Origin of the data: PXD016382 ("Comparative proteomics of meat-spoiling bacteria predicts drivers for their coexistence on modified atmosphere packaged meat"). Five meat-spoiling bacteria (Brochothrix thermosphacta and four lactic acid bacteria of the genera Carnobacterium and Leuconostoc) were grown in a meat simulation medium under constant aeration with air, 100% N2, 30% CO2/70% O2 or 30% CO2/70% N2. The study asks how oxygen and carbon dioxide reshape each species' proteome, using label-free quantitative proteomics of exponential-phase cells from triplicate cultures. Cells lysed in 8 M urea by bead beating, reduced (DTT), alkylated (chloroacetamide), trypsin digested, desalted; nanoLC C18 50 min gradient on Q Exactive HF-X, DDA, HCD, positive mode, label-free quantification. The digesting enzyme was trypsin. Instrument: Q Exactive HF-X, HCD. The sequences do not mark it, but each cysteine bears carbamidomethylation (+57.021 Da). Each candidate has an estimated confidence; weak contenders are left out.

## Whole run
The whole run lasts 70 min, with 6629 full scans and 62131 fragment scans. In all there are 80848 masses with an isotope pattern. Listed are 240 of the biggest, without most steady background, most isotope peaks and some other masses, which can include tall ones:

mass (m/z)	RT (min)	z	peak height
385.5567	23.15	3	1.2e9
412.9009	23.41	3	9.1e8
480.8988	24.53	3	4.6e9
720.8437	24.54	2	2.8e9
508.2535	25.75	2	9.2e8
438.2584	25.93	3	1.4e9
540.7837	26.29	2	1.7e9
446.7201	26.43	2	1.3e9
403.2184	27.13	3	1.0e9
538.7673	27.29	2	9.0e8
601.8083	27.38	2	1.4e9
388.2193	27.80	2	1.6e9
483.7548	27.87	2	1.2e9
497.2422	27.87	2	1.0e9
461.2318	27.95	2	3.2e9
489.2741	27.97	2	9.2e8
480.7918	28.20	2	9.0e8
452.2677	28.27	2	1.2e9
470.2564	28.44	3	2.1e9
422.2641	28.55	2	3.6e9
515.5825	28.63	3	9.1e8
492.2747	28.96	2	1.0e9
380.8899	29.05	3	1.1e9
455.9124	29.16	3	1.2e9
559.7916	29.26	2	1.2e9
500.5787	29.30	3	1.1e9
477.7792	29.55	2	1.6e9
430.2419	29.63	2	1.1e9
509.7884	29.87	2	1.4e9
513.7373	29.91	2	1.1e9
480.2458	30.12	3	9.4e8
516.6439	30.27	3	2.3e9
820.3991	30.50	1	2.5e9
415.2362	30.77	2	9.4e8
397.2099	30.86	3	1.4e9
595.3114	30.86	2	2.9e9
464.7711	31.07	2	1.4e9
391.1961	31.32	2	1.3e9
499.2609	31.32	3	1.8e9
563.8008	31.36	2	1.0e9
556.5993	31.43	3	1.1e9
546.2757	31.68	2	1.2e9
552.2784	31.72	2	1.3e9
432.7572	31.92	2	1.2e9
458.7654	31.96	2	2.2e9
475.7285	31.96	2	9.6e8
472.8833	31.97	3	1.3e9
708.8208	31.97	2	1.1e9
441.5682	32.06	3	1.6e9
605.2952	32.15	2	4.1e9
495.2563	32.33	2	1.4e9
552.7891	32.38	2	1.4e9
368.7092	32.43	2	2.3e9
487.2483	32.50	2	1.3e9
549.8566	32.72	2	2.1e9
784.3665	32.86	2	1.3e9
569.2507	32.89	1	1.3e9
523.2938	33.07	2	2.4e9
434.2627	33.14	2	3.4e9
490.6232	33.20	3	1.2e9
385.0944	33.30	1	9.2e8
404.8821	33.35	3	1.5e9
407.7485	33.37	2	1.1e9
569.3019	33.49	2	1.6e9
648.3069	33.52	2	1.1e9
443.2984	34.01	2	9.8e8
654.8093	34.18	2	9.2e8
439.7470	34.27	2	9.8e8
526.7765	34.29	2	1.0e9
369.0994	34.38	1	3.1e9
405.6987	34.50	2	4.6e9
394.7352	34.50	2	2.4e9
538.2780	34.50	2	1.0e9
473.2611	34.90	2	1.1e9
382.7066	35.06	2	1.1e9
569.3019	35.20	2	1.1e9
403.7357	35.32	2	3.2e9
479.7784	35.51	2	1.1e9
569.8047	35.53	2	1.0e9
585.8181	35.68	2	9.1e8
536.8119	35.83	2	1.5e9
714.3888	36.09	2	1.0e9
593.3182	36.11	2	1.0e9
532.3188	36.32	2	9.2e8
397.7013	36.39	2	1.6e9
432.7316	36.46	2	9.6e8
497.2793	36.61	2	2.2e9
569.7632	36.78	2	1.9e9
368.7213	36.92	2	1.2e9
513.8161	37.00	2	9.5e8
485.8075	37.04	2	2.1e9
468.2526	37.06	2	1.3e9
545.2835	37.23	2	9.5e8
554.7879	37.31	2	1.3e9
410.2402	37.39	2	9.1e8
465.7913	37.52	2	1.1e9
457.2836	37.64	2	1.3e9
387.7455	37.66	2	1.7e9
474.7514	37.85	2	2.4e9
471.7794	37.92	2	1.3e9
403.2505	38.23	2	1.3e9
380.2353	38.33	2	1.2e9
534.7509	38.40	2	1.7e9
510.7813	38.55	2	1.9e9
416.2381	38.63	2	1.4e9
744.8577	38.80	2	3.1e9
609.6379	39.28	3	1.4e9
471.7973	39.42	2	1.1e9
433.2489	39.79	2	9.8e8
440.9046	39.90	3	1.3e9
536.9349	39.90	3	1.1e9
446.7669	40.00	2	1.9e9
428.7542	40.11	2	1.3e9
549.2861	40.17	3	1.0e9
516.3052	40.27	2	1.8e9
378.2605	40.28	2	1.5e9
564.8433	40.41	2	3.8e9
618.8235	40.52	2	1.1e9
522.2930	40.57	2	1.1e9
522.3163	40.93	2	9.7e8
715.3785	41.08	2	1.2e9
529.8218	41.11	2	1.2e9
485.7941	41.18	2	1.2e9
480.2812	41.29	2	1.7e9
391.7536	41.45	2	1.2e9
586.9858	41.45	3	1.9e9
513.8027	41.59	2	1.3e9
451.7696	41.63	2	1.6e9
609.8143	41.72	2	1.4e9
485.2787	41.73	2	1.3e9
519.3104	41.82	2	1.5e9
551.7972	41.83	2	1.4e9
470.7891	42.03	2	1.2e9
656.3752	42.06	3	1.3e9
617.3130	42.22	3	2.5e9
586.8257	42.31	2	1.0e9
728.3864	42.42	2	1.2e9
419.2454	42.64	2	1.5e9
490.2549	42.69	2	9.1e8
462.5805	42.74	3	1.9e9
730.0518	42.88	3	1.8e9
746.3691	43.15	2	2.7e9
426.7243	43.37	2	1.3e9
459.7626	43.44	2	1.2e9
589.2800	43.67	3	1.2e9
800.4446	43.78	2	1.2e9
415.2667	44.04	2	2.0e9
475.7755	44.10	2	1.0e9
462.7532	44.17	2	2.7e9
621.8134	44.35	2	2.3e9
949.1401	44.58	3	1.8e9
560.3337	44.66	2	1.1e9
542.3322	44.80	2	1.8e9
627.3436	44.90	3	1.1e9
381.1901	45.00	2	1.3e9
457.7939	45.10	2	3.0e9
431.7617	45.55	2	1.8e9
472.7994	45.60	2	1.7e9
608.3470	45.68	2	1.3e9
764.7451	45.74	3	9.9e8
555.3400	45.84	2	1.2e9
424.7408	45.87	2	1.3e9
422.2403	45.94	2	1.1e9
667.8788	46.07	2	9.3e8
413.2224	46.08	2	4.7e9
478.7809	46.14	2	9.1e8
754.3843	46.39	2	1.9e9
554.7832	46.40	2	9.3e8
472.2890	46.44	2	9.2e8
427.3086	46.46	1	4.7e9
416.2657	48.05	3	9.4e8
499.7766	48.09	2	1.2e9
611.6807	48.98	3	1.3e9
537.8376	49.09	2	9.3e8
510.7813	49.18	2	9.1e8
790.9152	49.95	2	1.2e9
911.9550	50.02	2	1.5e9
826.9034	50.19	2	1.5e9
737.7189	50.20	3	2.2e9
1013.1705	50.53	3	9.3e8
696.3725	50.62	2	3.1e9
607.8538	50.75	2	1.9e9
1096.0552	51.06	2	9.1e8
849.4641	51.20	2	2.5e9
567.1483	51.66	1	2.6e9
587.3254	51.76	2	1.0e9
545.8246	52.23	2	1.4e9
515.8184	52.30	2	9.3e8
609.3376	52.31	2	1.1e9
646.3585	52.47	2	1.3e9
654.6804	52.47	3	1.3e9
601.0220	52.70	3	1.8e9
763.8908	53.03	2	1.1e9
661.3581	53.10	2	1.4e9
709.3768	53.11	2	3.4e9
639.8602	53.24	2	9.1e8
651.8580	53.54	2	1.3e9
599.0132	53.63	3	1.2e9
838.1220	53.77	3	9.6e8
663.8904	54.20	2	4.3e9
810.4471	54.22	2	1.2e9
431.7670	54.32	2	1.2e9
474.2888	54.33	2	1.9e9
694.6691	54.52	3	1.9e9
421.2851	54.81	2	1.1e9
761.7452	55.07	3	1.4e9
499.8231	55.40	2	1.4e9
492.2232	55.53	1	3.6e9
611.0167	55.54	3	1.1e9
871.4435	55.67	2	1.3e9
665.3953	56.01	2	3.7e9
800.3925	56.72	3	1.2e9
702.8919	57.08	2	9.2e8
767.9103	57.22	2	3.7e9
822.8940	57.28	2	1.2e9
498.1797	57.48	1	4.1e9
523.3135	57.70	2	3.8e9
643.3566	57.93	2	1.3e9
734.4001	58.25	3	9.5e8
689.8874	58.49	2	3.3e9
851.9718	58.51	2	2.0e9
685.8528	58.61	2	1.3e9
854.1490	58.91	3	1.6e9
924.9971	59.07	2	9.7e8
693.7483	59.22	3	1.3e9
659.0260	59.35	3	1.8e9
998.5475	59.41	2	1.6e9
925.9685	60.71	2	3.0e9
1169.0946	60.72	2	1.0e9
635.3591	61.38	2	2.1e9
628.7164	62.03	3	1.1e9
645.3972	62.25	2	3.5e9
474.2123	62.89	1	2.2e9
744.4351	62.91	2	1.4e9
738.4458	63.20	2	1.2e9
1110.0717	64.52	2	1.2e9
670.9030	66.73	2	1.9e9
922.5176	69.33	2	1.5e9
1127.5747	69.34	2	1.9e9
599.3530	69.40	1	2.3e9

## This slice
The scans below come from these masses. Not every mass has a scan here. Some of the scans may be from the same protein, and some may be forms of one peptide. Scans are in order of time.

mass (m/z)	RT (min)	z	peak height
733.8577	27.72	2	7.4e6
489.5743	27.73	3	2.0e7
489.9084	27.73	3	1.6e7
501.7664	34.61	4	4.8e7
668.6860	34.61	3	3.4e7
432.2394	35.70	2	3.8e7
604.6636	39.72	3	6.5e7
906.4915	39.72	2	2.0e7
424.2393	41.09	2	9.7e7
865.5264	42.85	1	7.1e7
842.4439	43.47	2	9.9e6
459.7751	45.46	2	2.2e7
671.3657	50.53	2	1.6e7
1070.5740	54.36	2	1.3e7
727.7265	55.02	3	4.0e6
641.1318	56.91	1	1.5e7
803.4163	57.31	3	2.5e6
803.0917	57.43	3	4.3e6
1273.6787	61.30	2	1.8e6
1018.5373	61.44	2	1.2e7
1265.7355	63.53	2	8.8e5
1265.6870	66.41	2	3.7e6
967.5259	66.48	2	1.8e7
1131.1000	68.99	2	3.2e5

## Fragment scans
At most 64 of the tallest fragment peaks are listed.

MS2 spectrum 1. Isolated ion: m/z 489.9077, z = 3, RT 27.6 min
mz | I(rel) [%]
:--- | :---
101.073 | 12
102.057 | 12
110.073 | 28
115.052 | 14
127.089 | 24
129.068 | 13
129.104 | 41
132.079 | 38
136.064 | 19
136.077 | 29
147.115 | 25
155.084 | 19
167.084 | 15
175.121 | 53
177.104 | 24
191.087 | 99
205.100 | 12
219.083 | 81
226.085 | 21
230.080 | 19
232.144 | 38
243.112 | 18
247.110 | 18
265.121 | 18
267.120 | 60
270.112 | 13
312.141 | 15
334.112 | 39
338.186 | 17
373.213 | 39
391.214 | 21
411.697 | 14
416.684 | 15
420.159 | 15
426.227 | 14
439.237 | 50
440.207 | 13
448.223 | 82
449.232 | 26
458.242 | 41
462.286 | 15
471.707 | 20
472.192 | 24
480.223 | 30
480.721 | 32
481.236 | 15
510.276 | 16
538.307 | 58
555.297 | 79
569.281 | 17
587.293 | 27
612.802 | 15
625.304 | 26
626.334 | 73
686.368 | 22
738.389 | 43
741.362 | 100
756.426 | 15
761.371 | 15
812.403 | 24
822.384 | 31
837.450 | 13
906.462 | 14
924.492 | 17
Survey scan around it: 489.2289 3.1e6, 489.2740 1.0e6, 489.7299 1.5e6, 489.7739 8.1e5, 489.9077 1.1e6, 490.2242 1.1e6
Candidate: NQGGDASVIDHPEK selected as M+1 [fairly confident]
Fragment matches: 147.115 y1, 373.213 y3, 510.276 y4, 625.304 y5, 738.389 y6, 837.450 y7, 924.492 y8, 612.802 y12^2, 243.112 b2, 129.104 y1-H2O, 226.085 b2-NH3, 101.073 imm Q, 102.057 imm E, 110.073 imm H

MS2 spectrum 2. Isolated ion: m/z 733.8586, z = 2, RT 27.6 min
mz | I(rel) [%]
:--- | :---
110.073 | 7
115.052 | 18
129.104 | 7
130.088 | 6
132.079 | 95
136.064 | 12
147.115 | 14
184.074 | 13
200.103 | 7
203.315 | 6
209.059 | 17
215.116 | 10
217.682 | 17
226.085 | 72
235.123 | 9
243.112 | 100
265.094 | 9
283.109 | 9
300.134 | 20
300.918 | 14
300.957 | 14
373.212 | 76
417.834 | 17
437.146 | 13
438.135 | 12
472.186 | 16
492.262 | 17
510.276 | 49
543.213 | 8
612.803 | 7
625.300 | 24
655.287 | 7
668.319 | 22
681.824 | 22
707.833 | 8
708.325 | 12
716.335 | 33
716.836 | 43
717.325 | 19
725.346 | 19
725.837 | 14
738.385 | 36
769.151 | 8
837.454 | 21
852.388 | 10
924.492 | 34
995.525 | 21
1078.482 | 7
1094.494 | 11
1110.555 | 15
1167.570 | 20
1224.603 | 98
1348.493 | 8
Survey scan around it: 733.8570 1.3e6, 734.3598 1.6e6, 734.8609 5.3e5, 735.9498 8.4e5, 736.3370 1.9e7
Candidate: NQGGDASVIDHPEK [confident]
Fragment matches: 147.115 y1, 373.212 y3, 510.276 y4, 625.300 y5, 738.385 y6, 837.454 y7, 924.492 y8, 995.525 y9, 1110.555 y10, 1167.570 y11, 1224.603 y12, 612.803 y12^2, 243.112 b2, 300.134 b3, 472.186 b5, 543.213 b6, 1094.494 b11, 129.104 y1-H2O, 130.088 y1-NH3, 492.262 y4-H2O, 668.319 y13-NH3^2, 226.085 b2-NH3, 283.109 b3-NH3, 215.116 a2, 725.346 precursor-NH3^2, 115.052 int. GG, 235.123 int. HP, 110.073 imm H

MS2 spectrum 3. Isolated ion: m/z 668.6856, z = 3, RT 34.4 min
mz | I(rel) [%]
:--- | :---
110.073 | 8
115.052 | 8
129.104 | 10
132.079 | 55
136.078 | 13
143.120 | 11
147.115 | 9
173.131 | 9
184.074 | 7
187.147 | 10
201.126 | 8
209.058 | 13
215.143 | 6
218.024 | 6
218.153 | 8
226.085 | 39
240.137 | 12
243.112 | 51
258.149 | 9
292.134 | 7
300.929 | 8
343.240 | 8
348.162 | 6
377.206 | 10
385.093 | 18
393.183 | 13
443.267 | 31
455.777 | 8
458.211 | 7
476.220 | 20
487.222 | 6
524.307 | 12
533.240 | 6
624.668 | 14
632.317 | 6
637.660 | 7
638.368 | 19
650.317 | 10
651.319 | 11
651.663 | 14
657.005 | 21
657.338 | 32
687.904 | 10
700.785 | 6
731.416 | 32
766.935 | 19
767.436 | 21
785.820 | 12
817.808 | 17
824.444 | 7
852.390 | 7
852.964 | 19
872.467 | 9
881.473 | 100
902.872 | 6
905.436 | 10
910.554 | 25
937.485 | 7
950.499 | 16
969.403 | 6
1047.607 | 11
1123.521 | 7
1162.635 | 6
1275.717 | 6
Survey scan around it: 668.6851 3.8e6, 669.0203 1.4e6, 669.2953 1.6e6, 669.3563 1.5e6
Against scan 2, the neutral mass is about 537.33 Da heavier. Shared peaks include scan 2's b2 and y1. Moved by the same mass, divided by the ion's charge: scan 2's y3 to 910.554 (y8 here), y4 to 1047.607 (y9 here), y5 to 1162.635 (y10 here), y6 to 1275.717 (y11 here), y12^2 to 881.473 (y17^2 here).
Candidate: NQGGDASVIDHPEKLPQAK [confident]
Fragment matches: 147.115 y1, 218.153 y2, 443.267 y4, 910.554 y8, 455.777 y8^2, 1047.607 y9, 524.307 y9^2, 1162.635 y10, 1275.717 y11, 638.368 y11^2, 687.904 y12^2, 731.416 y13^2, 766.935 y14^2, 824.444 y15^2, 852.964 y16^2, 881.473 y17^2, 243.112 b2, 129.104 y1-H2O, 201.126 y2-NH3, 872.467 y17-H2O^2, 226.085 b2-NH3, 115.052 int. GG, 240.137 int. EK-H2O, 258.149 int. EK, 110.073 imm H, 767.436 y14^2 isotope

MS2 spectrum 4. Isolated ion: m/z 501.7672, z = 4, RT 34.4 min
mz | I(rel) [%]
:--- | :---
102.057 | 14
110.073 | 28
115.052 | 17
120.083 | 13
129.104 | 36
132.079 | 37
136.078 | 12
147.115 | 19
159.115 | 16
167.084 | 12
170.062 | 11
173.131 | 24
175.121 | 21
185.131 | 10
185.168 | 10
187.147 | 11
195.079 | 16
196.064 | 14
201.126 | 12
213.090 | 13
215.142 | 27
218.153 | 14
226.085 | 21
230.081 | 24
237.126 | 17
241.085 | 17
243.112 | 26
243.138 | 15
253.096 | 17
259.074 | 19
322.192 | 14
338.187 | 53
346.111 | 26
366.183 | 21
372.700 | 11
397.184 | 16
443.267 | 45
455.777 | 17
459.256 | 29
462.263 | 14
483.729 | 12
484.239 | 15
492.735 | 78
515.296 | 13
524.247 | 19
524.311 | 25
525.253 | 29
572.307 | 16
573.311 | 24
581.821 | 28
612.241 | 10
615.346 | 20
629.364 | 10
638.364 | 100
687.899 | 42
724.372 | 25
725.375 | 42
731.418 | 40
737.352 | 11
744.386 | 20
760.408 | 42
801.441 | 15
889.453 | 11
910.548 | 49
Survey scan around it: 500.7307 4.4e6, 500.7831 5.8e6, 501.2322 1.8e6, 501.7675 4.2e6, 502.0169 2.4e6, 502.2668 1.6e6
Same neutral mass as scan 3, in a different charge state and at about the same time. The peaks in common include that scan's y2, y4, y8, y8^2, y9^2, y11^2, y12^2 and y13^2.
Candidate: NQGGDASVIDHPEKLPQAK [confident]
Fragment matches: 147.115 y1, 218.153 y2, 443.267 y4, 910.548 y8, 455.777 y8^2, 524.311 y9^2, 581.821 y10^2, 638.364 y11^2, 687.899 y12^2, 731.418 y13^2, 243.112 b2, 129.104 y1-H2O, 201.126 y2-NH3, 573.311 y10-NH3^2, 629.364 y11-H2O^2, 226.085 b2-NH3, 612.241 b7-H2O, 230.081 int. GGD, 366.183 int. IDH, 102.057 imm E, 110.073 imm H

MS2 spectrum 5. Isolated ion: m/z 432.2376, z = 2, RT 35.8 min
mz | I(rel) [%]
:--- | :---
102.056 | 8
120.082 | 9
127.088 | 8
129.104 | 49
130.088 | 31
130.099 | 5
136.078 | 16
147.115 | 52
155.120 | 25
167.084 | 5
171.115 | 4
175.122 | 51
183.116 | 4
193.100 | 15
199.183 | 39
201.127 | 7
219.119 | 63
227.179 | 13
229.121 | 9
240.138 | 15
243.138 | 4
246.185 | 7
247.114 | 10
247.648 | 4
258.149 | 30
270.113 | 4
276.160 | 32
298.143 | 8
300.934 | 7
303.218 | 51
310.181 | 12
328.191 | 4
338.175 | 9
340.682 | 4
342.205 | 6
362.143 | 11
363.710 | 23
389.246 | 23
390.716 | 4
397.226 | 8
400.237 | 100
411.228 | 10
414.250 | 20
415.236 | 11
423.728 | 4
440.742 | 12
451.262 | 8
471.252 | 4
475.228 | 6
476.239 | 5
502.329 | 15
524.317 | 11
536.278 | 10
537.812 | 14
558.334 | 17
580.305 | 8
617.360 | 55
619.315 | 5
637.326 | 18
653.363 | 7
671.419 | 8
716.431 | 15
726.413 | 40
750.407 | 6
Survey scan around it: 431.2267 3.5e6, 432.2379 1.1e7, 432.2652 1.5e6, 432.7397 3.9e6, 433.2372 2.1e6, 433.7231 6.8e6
Candidate: M(ox)VDIIEK [confident]
Fragment matches: 147.115 y1, 276.160 y2, 389.246 y3, 502.329 y4, 617.360 y5, 716.431 y6, 247.114 b2, 362.143 b3, 475.228 b4, 129.104 y1-H2O, 130.088 y1-NH3, 258.149 y2-H2O, 183.116 b2-CH4SO, 298.143 b3-CH4SO, 411.228 b4-CH4SO, 524.317 b5-CH4SO, 653.363 b6-CH4SO, 219.119 a2, 400.237 precursor-CH4SO^2, 423.728 precursor-NH3^2, 328.191 int. VDI, 342.205 int. DII, 471.252 int. DIIE, 102.056 imm E

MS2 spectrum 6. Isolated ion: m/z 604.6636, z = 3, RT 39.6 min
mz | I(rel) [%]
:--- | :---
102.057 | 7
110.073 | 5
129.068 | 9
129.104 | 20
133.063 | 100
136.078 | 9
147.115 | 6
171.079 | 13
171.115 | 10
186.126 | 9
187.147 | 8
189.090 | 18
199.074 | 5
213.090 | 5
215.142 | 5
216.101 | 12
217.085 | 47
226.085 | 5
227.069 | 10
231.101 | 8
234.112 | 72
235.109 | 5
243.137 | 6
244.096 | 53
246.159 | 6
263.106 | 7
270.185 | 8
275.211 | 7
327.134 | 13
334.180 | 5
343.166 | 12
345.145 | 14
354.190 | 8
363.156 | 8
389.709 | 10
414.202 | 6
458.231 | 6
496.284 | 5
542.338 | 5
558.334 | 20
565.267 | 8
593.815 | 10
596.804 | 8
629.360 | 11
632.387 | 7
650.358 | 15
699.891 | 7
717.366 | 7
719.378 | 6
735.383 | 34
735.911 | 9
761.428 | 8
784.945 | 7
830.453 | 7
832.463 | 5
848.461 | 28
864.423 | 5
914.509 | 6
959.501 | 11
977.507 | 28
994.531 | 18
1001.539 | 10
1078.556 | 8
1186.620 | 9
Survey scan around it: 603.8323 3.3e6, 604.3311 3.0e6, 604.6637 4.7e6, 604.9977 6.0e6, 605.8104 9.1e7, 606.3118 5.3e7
Candidate: DQVAVIGQSGDLAPADKK [confident]
Fragment matches: 147.115 y1, 275.211 y2, 558.334 y5, 914.509 y9, 1001.539 y10, 1186.620 y12, 593.815 y12^2, 650.358 y13^2, 699.891 y14^2, 784.945 y16^2, 244.096 b2, 343.166 b3, 414.202 b4, 129.104 y1-H2O, 226.085 b2-H2O, 227.069 b2-NH3, 216.101 a2, 270.185 int. VAV

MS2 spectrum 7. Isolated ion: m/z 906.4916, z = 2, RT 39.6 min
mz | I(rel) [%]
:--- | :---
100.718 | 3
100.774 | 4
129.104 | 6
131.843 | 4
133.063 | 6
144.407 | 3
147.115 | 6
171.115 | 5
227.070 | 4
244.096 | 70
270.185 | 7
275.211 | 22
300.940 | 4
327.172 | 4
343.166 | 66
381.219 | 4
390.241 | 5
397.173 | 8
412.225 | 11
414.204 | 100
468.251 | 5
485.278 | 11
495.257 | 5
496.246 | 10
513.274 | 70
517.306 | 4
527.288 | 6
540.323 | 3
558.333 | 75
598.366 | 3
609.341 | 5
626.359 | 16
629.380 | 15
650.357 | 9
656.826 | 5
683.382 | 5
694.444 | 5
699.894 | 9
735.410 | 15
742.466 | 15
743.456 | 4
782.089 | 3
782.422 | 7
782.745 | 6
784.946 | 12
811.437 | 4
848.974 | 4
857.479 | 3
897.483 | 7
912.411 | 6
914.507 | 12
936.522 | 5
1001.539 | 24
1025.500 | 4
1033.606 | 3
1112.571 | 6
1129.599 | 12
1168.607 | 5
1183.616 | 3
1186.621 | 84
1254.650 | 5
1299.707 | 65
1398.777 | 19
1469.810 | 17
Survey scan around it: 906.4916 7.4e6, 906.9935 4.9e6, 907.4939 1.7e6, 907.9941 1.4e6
The same neutral mass as scan 6, at another charge and at about the same time. Recurring here: scan 6's y2, y5, y9, y10, y12, y13^2, y14^2 and y16^2.
Candidate: DQVAVIGQSGDLAPADKK [confident]
Fragment matches: 147.115 y1, 275.211 y2, 390.241 y3, 558.333 y5, 857.479 y8, 914.507 y9, 1001.539 y10, 1129.599 y11, 1186.621 y12, 1299.707 y13, 650.357 y13^2, 1398.777 y14, 699.894 y14^2, 1469.810 y15, 735.410 y15^2, 784.946 y16^2, 848.974 y17^2, 244.096 b2, 343.166 b3, 414.204 b4, 513.274 b5, 626.359 b6, 683.382 b7, 811.437 b8, 1183.616 b12, 1254.650 b13, 129.104 y1-H2O, 540.323 y5-H2O, 1112.571 y11-NH3, 1168.607 y12-H2O, 227.070 b2-NH3, 397.173 b4-NH3, 496.246 b5-NH3, 485.278 a5, 598.366 a6, 897.483 precursor-H2O^2, 171.115 int. VA, 270.185 int. VAV, 412.225 int. PADK

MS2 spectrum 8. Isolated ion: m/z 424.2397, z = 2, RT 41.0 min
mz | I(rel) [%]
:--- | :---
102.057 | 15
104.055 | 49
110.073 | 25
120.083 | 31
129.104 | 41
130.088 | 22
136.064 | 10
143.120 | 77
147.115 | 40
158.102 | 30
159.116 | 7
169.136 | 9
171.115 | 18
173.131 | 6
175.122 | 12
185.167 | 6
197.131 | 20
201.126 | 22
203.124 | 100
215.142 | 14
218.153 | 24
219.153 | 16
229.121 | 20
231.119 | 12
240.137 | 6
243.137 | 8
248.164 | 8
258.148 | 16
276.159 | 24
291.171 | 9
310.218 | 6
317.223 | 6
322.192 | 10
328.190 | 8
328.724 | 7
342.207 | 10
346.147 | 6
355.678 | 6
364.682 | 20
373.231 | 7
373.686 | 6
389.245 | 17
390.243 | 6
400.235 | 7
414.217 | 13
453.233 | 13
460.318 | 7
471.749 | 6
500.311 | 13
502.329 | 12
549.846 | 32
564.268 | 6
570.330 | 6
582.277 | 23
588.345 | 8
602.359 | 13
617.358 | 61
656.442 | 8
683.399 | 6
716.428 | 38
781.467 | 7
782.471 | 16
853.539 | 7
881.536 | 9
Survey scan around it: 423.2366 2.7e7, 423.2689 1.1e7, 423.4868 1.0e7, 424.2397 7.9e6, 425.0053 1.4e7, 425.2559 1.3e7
Against scan 5, this peptide measures about 16.00 Da lighter. Shared peaks include scan 5's y1, y2, y3, y4, y5 and y6. Shifted by that mass: that scan's b2 to 231.119, b3 to 346.147.
Candidate: MVDIIEK [confident]
Fragment matches: 147.115 y1, 276.159 y2, 389.245 y3, 502.329 y4, 617.358 y5, 716.428 y6, 231.119 b2, 346.147 b3, 129.104 y1-H2O, 130.088 y1-NH3, 258.148 y2-H2O, 203.124 a2, 328.190 int. VDI, 342.207 int. DII, 102.057 imm E, 104.055 imm M

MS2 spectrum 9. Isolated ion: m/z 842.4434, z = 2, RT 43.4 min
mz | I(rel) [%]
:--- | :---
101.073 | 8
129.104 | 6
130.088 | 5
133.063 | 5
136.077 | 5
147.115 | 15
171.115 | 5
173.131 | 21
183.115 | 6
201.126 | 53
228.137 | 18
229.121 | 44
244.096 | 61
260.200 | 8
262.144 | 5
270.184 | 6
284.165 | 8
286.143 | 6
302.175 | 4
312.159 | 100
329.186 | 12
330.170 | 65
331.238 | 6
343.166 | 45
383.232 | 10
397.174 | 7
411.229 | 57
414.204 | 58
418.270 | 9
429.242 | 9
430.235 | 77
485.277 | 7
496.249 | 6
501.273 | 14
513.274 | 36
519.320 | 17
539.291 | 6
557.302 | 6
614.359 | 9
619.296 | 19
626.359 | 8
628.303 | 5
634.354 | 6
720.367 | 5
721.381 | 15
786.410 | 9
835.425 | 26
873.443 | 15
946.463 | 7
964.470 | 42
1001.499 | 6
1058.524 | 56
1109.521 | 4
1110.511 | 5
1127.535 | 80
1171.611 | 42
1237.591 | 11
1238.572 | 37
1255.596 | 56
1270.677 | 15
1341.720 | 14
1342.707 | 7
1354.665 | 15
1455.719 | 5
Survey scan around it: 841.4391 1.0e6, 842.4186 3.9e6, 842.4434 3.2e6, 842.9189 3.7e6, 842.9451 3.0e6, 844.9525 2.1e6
Compared with scan 7, the neutral mass is about 128.10 Da lighter. The peaks in common include scan 7's b2, b3, b4, b5, b6 and y1. Shifted by that mass: scan 7's y3 to 262.144 (y2 here), y5 to 430.235 (y4 here), y9 to 786.410 (y8 here), y10 to 873.443 (y9 here), y11 to 1001.499 (y10 here).
Candidate: DQVAVIGQSGDLAPADK [confident]
Fragment matches: 147.115 y1, 262.144 y2, 430.235 y4, 501.273 y5, 614.359 y6, 786.410 y8, 873.443 y9, 1001.499 y10, 1058.524 y11, 1171.611 y12, 1270.677 y13, 1341.720 y14, 244.096 b2, 343.166 b3, 414.204 b4, 513.274 b5, 626.359 b6, 129.104 y1-H2O, 130.088 y1-NH3, 397.174 b4-NH3, 496.249 b5-NH3, 485.277 a5, 270.184 int. VAV, 286.143 int. GDL, 101.073 imm Q
Likely co-fragmented peptide: DLTVQYENSDTSALK, charge 2, m/z 842.41; its peaks: 229.121 b2, 260.200 y2, 330.170 b3, 331.238 y3, 418.270 y4, 429.242 b4, 519.320 y5, 557.302 b5, 720.367 b6, 721.381 y7, 835.425 y8, 964.470 y9, 1127.535 y10, 1255.596 y11, 1354.665 y12, 1455.719 y13

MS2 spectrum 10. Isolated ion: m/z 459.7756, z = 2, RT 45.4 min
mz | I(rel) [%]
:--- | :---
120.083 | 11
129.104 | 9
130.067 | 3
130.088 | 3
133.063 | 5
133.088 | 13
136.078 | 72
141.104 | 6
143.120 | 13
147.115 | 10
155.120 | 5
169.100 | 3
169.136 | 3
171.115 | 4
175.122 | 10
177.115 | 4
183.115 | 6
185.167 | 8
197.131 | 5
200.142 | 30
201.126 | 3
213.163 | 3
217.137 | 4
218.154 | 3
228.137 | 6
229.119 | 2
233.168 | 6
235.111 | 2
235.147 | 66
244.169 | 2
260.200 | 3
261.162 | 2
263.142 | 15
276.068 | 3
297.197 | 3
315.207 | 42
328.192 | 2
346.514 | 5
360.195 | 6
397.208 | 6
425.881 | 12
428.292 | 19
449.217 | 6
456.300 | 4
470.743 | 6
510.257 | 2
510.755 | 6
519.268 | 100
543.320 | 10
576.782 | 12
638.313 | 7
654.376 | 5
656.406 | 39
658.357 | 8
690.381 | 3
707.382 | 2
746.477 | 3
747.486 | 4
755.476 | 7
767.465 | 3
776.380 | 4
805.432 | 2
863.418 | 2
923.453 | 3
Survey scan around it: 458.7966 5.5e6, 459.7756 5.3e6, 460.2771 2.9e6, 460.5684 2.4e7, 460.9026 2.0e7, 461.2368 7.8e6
Candidate: YVIDLPAK [confident]
Fragment matches: 147.115 y1, 218.154 y2, 315.207 y3, 428.292 y4, 543.320 y5, 656.406 y6, 755.476 y7, 263.142 b2, 129.104 y1-H2O, 130.088 y1-NH3, 200.142 y2-H2O, 201.126 y2-NH3, 297.197 y3-H2O, 235.147 a2, 141.104 int. PA-CO, 169.100 int. PA, 185.167 int. VI-CO, 213.163 int. VI, 229.119 int. ID, 328.192 int. VID, 136.078 imm Y

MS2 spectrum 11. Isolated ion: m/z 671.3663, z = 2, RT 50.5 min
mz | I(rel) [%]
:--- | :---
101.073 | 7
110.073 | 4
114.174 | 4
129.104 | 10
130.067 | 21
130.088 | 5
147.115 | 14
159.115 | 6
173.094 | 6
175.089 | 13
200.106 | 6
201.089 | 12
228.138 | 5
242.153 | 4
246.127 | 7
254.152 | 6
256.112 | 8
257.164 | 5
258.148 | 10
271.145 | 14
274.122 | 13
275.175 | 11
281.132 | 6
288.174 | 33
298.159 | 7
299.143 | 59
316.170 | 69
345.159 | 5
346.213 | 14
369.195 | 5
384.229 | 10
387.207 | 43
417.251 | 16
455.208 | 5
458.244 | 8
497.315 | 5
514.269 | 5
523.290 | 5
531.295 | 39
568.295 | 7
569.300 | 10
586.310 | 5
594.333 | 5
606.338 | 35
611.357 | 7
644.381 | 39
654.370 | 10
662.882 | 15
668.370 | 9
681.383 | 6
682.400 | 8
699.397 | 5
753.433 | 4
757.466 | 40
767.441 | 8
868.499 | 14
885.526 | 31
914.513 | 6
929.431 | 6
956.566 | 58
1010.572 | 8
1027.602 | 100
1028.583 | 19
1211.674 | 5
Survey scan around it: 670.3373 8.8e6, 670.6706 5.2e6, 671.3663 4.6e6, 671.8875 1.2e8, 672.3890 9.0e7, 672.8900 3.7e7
Candidate: AEINFVVTGYTK [fairly confident]
Fragment matches: 147.115 y1, 569.300 y5, 668.370 y6, 767.441 y7, 914.513 y8, 201.089 b2, 129.104 y1-H2O, 130.088 y1-NH3, 173.094 a2

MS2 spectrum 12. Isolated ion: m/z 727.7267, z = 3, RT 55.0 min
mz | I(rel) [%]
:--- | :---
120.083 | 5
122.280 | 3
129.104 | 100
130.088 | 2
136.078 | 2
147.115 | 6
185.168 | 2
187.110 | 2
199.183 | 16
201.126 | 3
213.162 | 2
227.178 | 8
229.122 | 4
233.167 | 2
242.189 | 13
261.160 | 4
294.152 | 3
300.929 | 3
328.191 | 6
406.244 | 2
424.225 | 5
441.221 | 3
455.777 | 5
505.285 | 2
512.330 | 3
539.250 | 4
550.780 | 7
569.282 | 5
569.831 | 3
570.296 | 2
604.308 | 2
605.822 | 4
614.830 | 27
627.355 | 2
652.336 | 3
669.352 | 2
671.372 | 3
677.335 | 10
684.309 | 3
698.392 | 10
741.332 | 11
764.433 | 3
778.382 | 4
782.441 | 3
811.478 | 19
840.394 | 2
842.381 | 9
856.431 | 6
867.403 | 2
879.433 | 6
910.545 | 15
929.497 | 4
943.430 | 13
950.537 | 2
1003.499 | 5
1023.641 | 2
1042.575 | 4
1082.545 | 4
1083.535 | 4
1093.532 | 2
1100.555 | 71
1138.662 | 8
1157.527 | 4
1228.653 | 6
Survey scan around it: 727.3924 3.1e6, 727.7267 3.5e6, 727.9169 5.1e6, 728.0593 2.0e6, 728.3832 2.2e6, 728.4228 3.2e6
Candidate: KIAAGADAIVLDVTTGDGAFM(ox)K selected as M+1 [confident]
Fragment matches: 147.115 y1, 294.152 y2, 441.221 y3, 569.282 y5, 684.309 y6, 741.332 y7, 842.381 y8, 943.430 y9, 1157.527 y11, 242.189 b2, 512.330 b6, 627.355 b7, 698.392 b8, 811.478 b9, 406.244 b9^2, 910.545 b10, 455.777 b10^2, 1023.641 b11, 1138.662 b12, 569.831 b12^2, 129.104 y1-H2O, 130.088 y1-NH3, 505.285 y5-CH4SO, 677.335 y7-CH4SO, 778.382 y8-CH4SO, 879.433 y9-CH4SO, 1093.532 y11-CH4SO, 328.191 int. VLD, 120.083 imm F

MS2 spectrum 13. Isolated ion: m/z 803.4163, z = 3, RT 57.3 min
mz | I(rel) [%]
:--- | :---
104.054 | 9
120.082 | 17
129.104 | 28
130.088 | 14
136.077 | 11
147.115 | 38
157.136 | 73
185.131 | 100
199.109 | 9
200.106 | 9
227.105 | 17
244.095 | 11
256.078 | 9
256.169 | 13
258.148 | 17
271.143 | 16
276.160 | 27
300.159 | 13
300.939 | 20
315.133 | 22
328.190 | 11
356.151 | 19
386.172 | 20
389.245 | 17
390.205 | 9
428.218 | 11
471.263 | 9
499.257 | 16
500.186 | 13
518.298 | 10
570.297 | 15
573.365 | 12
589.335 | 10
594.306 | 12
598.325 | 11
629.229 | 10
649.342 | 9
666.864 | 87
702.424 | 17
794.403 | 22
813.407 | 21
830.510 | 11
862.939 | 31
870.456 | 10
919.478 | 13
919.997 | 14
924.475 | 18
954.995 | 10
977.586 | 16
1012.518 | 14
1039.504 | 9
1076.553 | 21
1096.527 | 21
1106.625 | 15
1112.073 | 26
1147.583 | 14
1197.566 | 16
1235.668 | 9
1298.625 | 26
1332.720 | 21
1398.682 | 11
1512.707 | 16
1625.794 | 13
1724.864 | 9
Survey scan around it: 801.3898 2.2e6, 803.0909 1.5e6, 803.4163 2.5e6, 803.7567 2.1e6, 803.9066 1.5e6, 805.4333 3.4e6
Candidate: IAAGADAIVLDVTTGDGAFMKNEK selected as M+1 [fairly confident]
Fragment matches: 147.115 y1, 276.160 y2, 390.205 y3, 518.298 y4, 649.342 y5, 924.475 y8, 1039.504 y9, 1096.527 y10, 1197.566 y11, 1298.625 y12, 1512.707 y14, 1625.794 y15, 813.407 y15^2, 1724.864 y16, 862.939 y16^2, 919.478 y17^2, 954.995 y18^2, 1012.518 y19^2, 1076.553 y21^2, 1112.073 y22^2, 1147.583 y23^2, 185.131 b2, 256.169 b3, 499.257 b6, 570.297 b7, 129.104 y1-H2O, 130.088 y1-NH3, 258.148 y2-H2O, 157.136 a2, 471.263 a6, 200.106 int. AAG, 244.095 int. NE, 271.143 int. AAGA, 300.159 int. DAI, 315.133 int. AGAD, 328.190 int. VLD, 104.054 imm M, 120.082 imm F

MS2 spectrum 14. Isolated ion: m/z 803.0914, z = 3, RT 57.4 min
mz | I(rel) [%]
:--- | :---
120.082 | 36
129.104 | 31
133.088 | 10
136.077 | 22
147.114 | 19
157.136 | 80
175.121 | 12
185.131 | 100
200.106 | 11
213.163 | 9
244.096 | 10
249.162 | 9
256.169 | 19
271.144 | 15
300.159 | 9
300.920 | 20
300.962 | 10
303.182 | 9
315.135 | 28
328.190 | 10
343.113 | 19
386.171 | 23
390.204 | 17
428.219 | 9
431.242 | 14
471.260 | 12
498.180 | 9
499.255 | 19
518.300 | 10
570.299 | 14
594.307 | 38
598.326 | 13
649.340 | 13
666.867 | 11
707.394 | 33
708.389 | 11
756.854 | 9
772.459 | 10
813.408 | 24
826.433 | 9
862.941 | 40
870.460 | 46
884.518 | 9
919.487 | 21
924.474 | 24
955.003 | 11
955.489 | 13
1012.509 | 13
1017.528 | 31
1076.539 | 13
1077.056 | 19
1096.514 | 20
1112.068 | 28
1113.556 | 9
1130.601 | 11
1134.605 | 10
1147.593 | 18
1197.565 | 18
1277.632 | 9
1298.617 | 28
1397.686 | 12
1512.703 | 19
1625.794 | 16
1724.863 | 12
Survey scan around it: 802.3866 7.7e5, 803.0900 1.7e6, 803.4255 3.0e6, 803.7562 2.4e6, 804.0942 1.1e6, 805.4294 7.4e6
Candidate: IAAGADAIVLDVTTGDGAFMKNEK [confident]
Fragment matches: 147.114 y1, 390.204 y3, 518.300 y4, 649.340 y5, 924.474 y8, 1096.514 y10, 1197.565 y11, 1298.617 y12, 1397.686 y13, 1512.703 y14, 756.854 y14^2, 1625.794 y15, 813.408 y15^2, 1724.863 y16, 862.941 y16^2, 919.487 y17^2, 955.003 y18^2, 1012.509 y19^2, 1076.539 y21^2, 1112.068 y22^2, 1147.593 y23^2, 185.131 b2, 256.169 b3, 499.255 b6, 570.299 b7, 129.104 y1-H2O, 157.136 a2, 471.260 a6, 200.106 int. AAG, 213.163 int. IV, 244.096 int. NE, 271.144 int. AAGA, 300.159 int. DAI, 315.135 int. AGAD, 328.190 int. VLD, 120.082 imm F

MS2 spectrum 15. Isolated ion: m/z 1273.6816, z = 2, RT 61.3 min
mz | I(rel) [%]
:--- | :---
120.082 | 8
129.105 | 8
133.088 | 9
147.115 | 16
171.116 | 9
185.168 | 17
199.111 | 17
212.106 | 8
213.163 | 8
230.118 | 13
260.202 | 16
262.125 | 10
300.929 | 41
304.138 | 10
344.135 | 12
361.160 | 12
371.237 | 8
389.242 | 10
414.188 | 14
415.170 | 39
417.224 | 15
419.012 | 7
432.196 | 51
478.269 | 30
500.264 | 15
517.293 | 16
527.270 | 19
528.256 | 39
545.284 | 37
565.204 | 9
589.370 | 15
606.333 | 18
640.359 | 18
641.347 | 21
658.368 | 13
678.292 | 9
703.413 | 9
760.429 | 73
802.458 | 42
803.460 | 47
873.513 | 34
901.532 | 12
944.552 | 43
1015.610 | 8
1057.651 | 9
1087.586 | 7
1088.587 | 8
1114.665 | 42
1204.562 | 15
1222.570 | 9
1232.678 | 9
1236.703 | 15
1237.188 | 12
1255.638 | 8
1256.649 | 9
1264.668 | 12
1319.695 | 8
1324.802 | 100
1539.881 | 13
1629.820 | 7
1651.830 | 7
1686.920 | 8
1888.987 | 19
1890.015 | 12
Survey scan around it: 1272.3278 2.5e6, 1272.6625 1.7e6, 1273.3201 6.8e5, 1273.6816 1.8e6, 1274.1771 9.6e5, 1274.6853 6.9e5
Candidate: QTMAIISDM(ox)SQPLGLAIGNSLEIK [confident]
Fragment matches: 147.115 y1, 260.202 y2, 389.242 y3, 589.370 y5, 703.413 y6, 760.429 y7, 873.513 y8, 944.552 y9, 1057.651 y10, 1114.665 y11, 1324.802 y13, 1539.881 y15, 1686.920 y16, 1888.987 y18, 230.118 b2, 361.160 b3, 432.196 b4, 545.284 b5, 658.368 b6, 1222.570 b11, 129.105 y1-H2O, 371.237 y3-H2O, 212.106 b2-H2O, 344.135 b3-NH3, 414.188 b4-H2O, 415.170 b4-NH3, 527.270 b5-H2O, 528.256 b5-NH3, 640.359 b6-H2O, 641.347 b6-NH3, 1204.562 b11-H2O, 1264.668 precursor-H2O^2, 171.116 int. LG, 304.138 int. TMA, 417.224 int. TMAI

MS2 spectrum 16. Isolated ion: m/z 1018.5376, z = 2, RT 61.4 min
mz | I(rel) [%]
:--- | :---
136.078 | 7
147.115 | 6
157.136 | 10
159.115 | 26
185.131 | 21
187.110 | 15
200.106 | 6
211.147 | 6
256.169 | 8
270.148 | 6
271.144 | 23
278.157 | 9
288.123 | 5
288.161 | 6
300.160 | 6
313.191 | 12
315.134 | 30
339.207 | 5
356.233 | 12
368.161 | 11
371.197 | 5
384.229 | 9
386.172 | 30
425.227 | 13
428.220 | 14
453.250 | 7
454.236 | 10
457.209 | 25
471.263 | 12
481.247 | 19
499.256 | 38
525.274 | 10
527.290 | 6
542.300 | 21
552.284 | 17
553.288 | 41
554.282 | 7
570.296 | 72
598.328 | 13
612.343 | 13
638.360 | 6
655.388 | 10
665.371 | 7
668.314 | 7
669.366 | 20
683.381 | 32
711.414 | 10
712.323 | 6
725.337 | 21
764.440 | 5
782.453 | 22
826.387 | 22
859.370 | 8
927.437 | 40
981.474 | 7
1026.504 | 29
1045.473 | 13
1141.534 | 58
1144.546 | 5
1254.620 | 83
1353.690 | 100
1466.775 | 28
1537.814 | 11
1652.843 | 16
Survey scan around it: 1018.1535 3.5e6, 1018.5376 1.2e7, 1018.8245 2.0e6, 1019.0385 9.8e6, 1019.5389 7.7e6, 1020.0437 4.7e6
Compared with scan 14, this peptide measures about 371.19 Da lighter. Recurring here: scan 14's b2, b3, b6, b7 and y1. Moved by the same mass: that scan's y8 to 553.288 (y5 here), y10 to 725.337 (y7 here), y11 to 826.387 (y8 here), y12 to 927.437 (y9 here), y13 to 1026.504 (y10 here).
Candidate: IAAGADAIVLDVTTGDGAFMK [confident]
Fragment matches: 147.115 y1, 278.157 y2, 425.227 y3, 553.288 y5, 668.314 y6, 725.337 y7, 826.387 y8, 927.437 y9, 1026.504 y10, 1141.534 y11, 1254.620 y12, 1353.690 y13, 1466.775 y14, 1537.814 y15, 1652.843 y16, 185.131 b2, 256.169 b3, 313.191 b4, 384.229 b5, 499.256 b6, 570.296 b7, 683.381 b8, 782.453 b9, 481.247 b6-H2O, 552.284 b7-H2O, 665.371 b8-H2O, 764.440 b9-H2O, 157.136 a2, 356.233 a5, 471.263 a6, 542.300 a7, 655.388 a8, 200.106 int. AAG, 271.144 int. AAGA, 300.160 int. DAI, 315.134 int. AGAD, 371.197 int. ADAI

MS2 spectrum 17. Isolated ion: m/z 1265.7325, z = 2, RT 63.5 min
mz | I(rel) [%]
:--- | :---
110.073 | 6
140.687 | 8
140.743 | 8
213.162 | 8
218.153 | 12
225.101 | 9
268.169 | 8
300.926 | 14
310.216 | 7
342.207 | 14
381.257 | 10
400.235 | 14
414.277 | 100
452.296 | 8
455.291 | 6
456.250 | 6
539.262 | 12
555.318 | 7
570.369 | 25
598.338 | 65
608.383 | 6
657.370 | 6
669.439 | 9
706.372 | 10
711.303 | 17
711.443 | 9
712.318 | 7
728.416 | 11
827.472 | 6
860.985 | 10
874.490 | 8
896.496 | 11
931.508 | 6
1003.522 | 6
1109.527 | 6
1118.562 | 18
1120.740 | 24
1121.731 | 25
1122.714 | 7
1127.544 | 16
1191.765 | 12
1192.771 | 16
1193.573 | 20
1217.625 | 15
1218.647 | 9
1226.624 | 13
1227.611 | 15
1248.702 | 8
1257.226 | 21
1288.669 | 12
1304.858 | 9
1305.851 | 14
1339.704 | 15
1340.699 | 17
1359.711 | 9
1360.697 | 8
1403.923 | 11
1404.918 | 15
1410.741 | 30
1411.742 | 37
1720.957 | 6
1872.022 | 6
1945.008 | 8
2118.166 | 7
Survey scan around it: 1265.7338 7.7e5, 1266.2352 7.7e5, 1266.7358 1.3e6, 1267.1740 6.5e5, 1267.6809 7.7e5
Candidate: HSTGGVGDTTTIVLAPLVAAVGVPVAK [leaning]; else HSTGGVGDTTTLVLAPLVAAVGVPVAK [doubtful]
Fragment matches under the best match: 218.153 y2, 414.277 y4, 570.369 y6, 669.439 y7, 1191.765 y13, 1304.858 y14, 1403.923 y15, 225.101 b2, 539.262 b6, 1127.544 b12, 1226.624 b13, 1339.704 b14, 1410.741 b15, 931.508 b20^2, 1109.527 b12-H2O, 1257.226 precursor-NH3^2, 268.169 int. PVA, 310.216 int. PLV, 381.257 int. VLAP, 452.296 int. PLVAA, 110.073 imm H, 1192.771 y13 isotope, 1305.851 y14 isotope, 1340.699 b14 isotope, 1404.918 y15 isotope, 1411.742 b15 isotope

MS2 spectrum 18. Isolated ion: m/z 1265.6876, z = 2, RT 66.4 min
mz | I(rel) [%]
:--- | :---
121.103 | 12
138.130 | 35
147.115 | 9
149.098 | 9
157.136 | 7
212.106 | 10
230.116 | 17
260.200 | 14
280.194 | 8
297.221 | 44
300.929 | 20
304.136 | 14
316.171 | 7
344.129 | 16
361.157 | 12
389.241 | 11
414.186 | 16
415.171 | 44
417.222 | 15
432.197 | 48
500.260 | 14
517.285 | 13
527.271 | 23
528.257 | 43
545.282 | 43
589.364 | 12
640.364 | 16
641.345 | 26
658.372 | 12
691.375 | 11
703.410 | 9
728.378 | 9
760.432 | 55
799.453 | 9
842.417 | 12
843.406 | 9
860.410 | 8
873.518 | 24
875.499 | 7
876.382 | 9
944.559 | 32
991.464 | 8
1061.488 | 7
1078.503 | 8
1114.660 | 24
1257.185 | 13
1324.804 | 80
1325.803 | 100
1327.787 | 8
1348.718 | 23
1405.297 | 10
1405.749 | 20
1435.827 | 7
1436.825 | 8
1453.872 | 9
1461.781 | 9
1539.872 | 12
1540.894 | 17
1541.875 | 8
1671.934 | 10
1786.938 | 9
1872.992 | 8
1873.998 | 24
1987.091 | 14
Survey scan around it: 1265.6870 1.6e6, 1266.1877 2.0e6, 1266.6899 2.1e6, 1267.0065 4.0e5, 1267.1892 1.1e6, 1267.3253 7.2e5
Against scan 15, the neutral mass is about 15.99 Da lighter. The peaks in common include that scan's y5, y6, y7, y8, y9, y11, y13 and y15. Moved by the same mass: scan 15's y18 to 1872.992.
Candidate: QTMAIISDMSQPLGLAIGNSLEIK [confident]
Fragment matches: 147.115 y1, 260.200 y2, 389.241 y3, 589.364 y5, 703.410 y6, 760.432 y7, 873.518 y8, 944.559 y9, 1114.660 y11, 1324.804 y13, 1539.872 y15, 1872.992 y18, 230.116 b2, 361.157 b3, 432.197 b4, 545.282 b5, 658.372 b6, 991.464 b9, 1078.503 b10, 1435.827 y14-NH3, 212.106 b2-H2O, 344.129 b3-NH3, 414.186 b4-H2O, 415.171 b4-NH3, 527.271 b5-H2O, 528.257 b5-NH3, 640.364 b6-H2O, 641.345 b6-NH3, 728.378 b7-NH3, 842.417 b8-H2O, 843.406 b8-NH3, 1061.488 b10-NH3, 517.285 a5, 1257.185 precursor-NH3^2, 304.136 int. TMA, 316.171 int. MAI, 417.222 int. TMAI, 1325.803 y13 isotope, 1436.825 y14-NH3 isotope

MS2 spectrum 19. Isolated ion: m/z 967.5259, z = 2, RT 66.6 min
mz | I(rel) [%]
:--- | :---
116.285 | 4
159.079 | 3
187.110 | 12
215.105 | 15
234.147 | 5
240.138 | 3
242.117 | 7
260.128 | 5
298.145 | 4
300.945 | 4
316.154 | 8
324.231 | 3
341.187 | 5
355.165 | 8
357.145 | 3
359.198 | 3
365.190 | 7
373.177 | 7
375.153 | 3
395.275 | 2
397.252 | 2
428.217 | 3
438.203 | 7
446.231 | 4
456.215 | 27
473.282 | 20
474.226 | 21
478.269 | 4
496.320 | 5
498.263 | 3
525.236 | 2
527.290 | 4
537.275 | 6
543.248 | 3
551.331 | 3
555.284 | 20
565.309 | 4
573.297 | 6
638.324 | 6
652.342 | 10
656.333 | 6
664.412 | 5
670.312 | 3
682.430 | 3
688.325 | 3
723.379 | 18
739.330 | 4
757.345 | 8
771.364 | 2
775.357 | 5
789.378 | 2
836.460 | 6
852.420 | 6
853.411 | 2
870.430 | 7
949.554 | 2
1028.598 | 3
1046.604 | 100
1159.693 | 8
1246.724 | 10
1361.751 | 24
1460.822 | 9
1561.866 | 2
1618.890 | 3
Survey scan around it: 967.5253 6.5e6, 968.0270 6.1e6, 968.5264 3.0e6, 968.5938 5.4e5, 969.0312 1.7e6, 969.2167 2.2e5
Candidate: DVTGTVDSIPLIASSIMSK [confident]
Fragment matches: 234.147 y2, 365.190 y3, 565.309 y5, 652.342 y6, 723.379 y7, 836.460 y8, 949.554 y9, 1046.604 y10, 1159.693 y11, 1246.724 y12, 1361.751 y13, 1460.822 y14, 1561.866 y15, 1618.890 y16, 215.105 b2, 316.154 b3, 373.177 b4, 474.226 b5, 573.297 b6, 688.325 b7, 775.357 b8, 1028.598 y10-H2O, 298.145 b3-H2O, 355.165 b4-H2O, 456.215 b5-H2O, 555.284 b6-H2O, 670.312 b7-H2O, 757.345 b8-H2O, 870.430 b9-H2O, 187.110 a2, 446.231 a5, 159.079 int. TG, 242.117 int. TGT-H2O, 260.128 int. TGT, 324.231 int. IPL, 359.198 int. VTGT

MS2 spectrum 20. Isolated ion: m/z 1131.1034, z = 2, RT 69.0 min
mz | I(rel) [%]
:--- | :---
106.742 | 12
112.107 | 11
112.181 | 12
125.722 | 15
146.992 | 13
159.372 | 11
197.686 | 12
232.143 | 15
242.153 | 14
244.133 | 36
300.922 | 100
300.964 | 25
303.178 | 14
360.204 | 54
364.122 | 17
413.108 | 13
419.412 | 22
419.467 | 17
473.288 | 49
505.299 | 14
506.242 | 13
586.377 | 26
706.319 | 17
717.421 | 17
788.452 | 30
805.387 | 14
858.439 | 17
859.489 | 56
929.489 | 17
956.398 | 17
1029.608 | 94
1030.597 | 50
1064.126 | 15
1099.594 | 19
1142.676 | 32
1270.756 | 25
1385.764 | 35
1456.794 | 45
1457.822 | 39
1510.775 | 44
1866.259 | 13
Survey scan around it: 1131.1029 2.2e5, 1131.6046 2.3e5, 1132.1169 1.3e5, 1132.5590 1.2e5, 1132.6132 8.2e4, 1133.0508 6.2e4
Candidate: SGVVSEM(ox)VADQLGIAAMILGAGR [confident]
Fragment matches: 232.143 y2, 303.178 y3, 360.204 y4, 473.288 y5, 586.377 y6, 717.421 y7, 788.452 y8, 859.489 y9, 1029.608 y11, 1142.676 y12, 1270.756 y13, 1385.764 y14, 1456.794 y15, 244.133 b3, 706.319 b7, 805.387 b8, 242.153 int. QL, 364.122 int. SEM(ox)

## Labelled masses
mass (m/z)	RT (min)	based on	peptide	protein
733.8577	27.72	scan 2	NQGGDASVIDHPEK	Pyrimidine-nucleoside phosphorylase (A0AAW9JZE4)
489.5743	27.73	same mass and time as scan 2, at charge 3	NQGGDASVIDHPEK	Pyrimidine-nucleoside phosphorylase (A0AAW9JZE4)
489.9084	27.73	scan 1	NQGGDASVIDHPEK selected as M+1	Pyrimidine-nucleoside phosphorylase (A0AAW9JZE4)
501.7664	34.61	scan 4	NQGGDASVIDHPEKLPQAK	Pyrimidine-nucleoside phosphorylase (A0AAW9JZE4)
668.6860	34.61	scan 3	NQGGDASVIDHPEKLPQAK	Pyrimidine-nucleoside phosphorylase (A0AAW9JZE4)
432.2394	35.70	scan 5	M(ox)VDIIEK	Pyrimidine-nucleoside phosphorylase (A0AAW9JZE4)
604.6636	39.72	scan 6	DQVAVIGQSGDLAPADKK	Pyrimidine-nucleoside phosphorylase (A0AAW9JZE4)
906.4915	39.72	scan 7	DQVAVIGQSGDLAPADKK	Pyrimidine-nucleoside phosphorylase (A0AAW9JZE4)
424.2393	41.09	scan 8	MVDIIEK	Pyrimidine-nucleoside phosphorylase (A0AAW9JZE4)
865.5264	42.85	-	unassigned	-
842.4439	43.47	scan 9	DQVAVIGQSGDLAPADK	Pyrimidine-nucleoside phosphorylase (A0AAW9JZE4)
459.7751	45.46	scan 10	YVIDLPAK	Pyrimidine-nucleoside phosphorylase (A0AAW9JZE4)
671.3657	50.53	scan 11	AEINFVVTGYTK	Pyrimidine-nucleoside phosphorylase (A0AAW9JZE4)
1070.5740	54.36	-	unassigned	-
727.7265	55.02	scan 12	KIAAGADAIVLDVTTGDGAFM(ox)K selected as M+1	Pyrimidine-nucleoside phosphorylase (A0AAW9JZE4)
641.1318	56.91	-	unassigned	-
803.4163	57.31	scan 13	IAAGADAIVLDVTTGDGAFMKNEK selected as M+1	Pyrimidine-nucleoside phosphorylase (A0AAW9JZE4)
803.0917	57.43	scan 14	IAAGADAIVLDVTTGDGAFMKNEK	Pyrimidine-nucleoside phosphorylase (A0AAW9JZE4)
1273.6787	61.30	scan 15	QTMAIISDM(ox)SQPLGLAIGNSLEIK	Pyrimidine-nucleoside phosphorylase (A0AAW9JZE4)
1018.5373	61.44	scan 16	IAAGADAIVLDVTTGDGAFMK	Pyrimidine-nucleoside phosphorylase (A0AAW9JZE4)
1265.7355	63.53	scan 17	HSTGGVGDTTTIVLAPLVAAVGVPVAK (I or L uncertain)	Pyrimidine-nucleoside phosphorylase (A0AAW9JZE4)
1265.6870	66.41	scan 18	QTMAIISDMSQPLGLAIGNSLEIK	Pyrimidine-nucleoside phosphorylase (A0AAW9JZE4)
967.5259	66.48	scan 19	DVTGTVDSIPLIASSIMSK	Pyrimidine-nucleoside phosphorylase (A0AAW9JZE4)
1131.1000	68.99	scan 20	SGVVSEM(ox)VADQLGIAAMILGAGR	Pyrimidine-nucleoside phosphorylase (A0AAW9JZE4)

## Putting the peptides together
- Scans 1, 2, 3, 4, 5, 6, 7, 8, 9, 10, 11, 12, 13, 14, 15, 16, 17, 18, 19 and 20: 14 peptides of Pyrimidine-nucleoside phosphorylase (RAK27_09365, A0AAW9JZE4). These scans cover residues 3-9, 19-30, 82-108, 146-163, 169-212, 231-254, 315-341 and 343-365 of its 433 residues.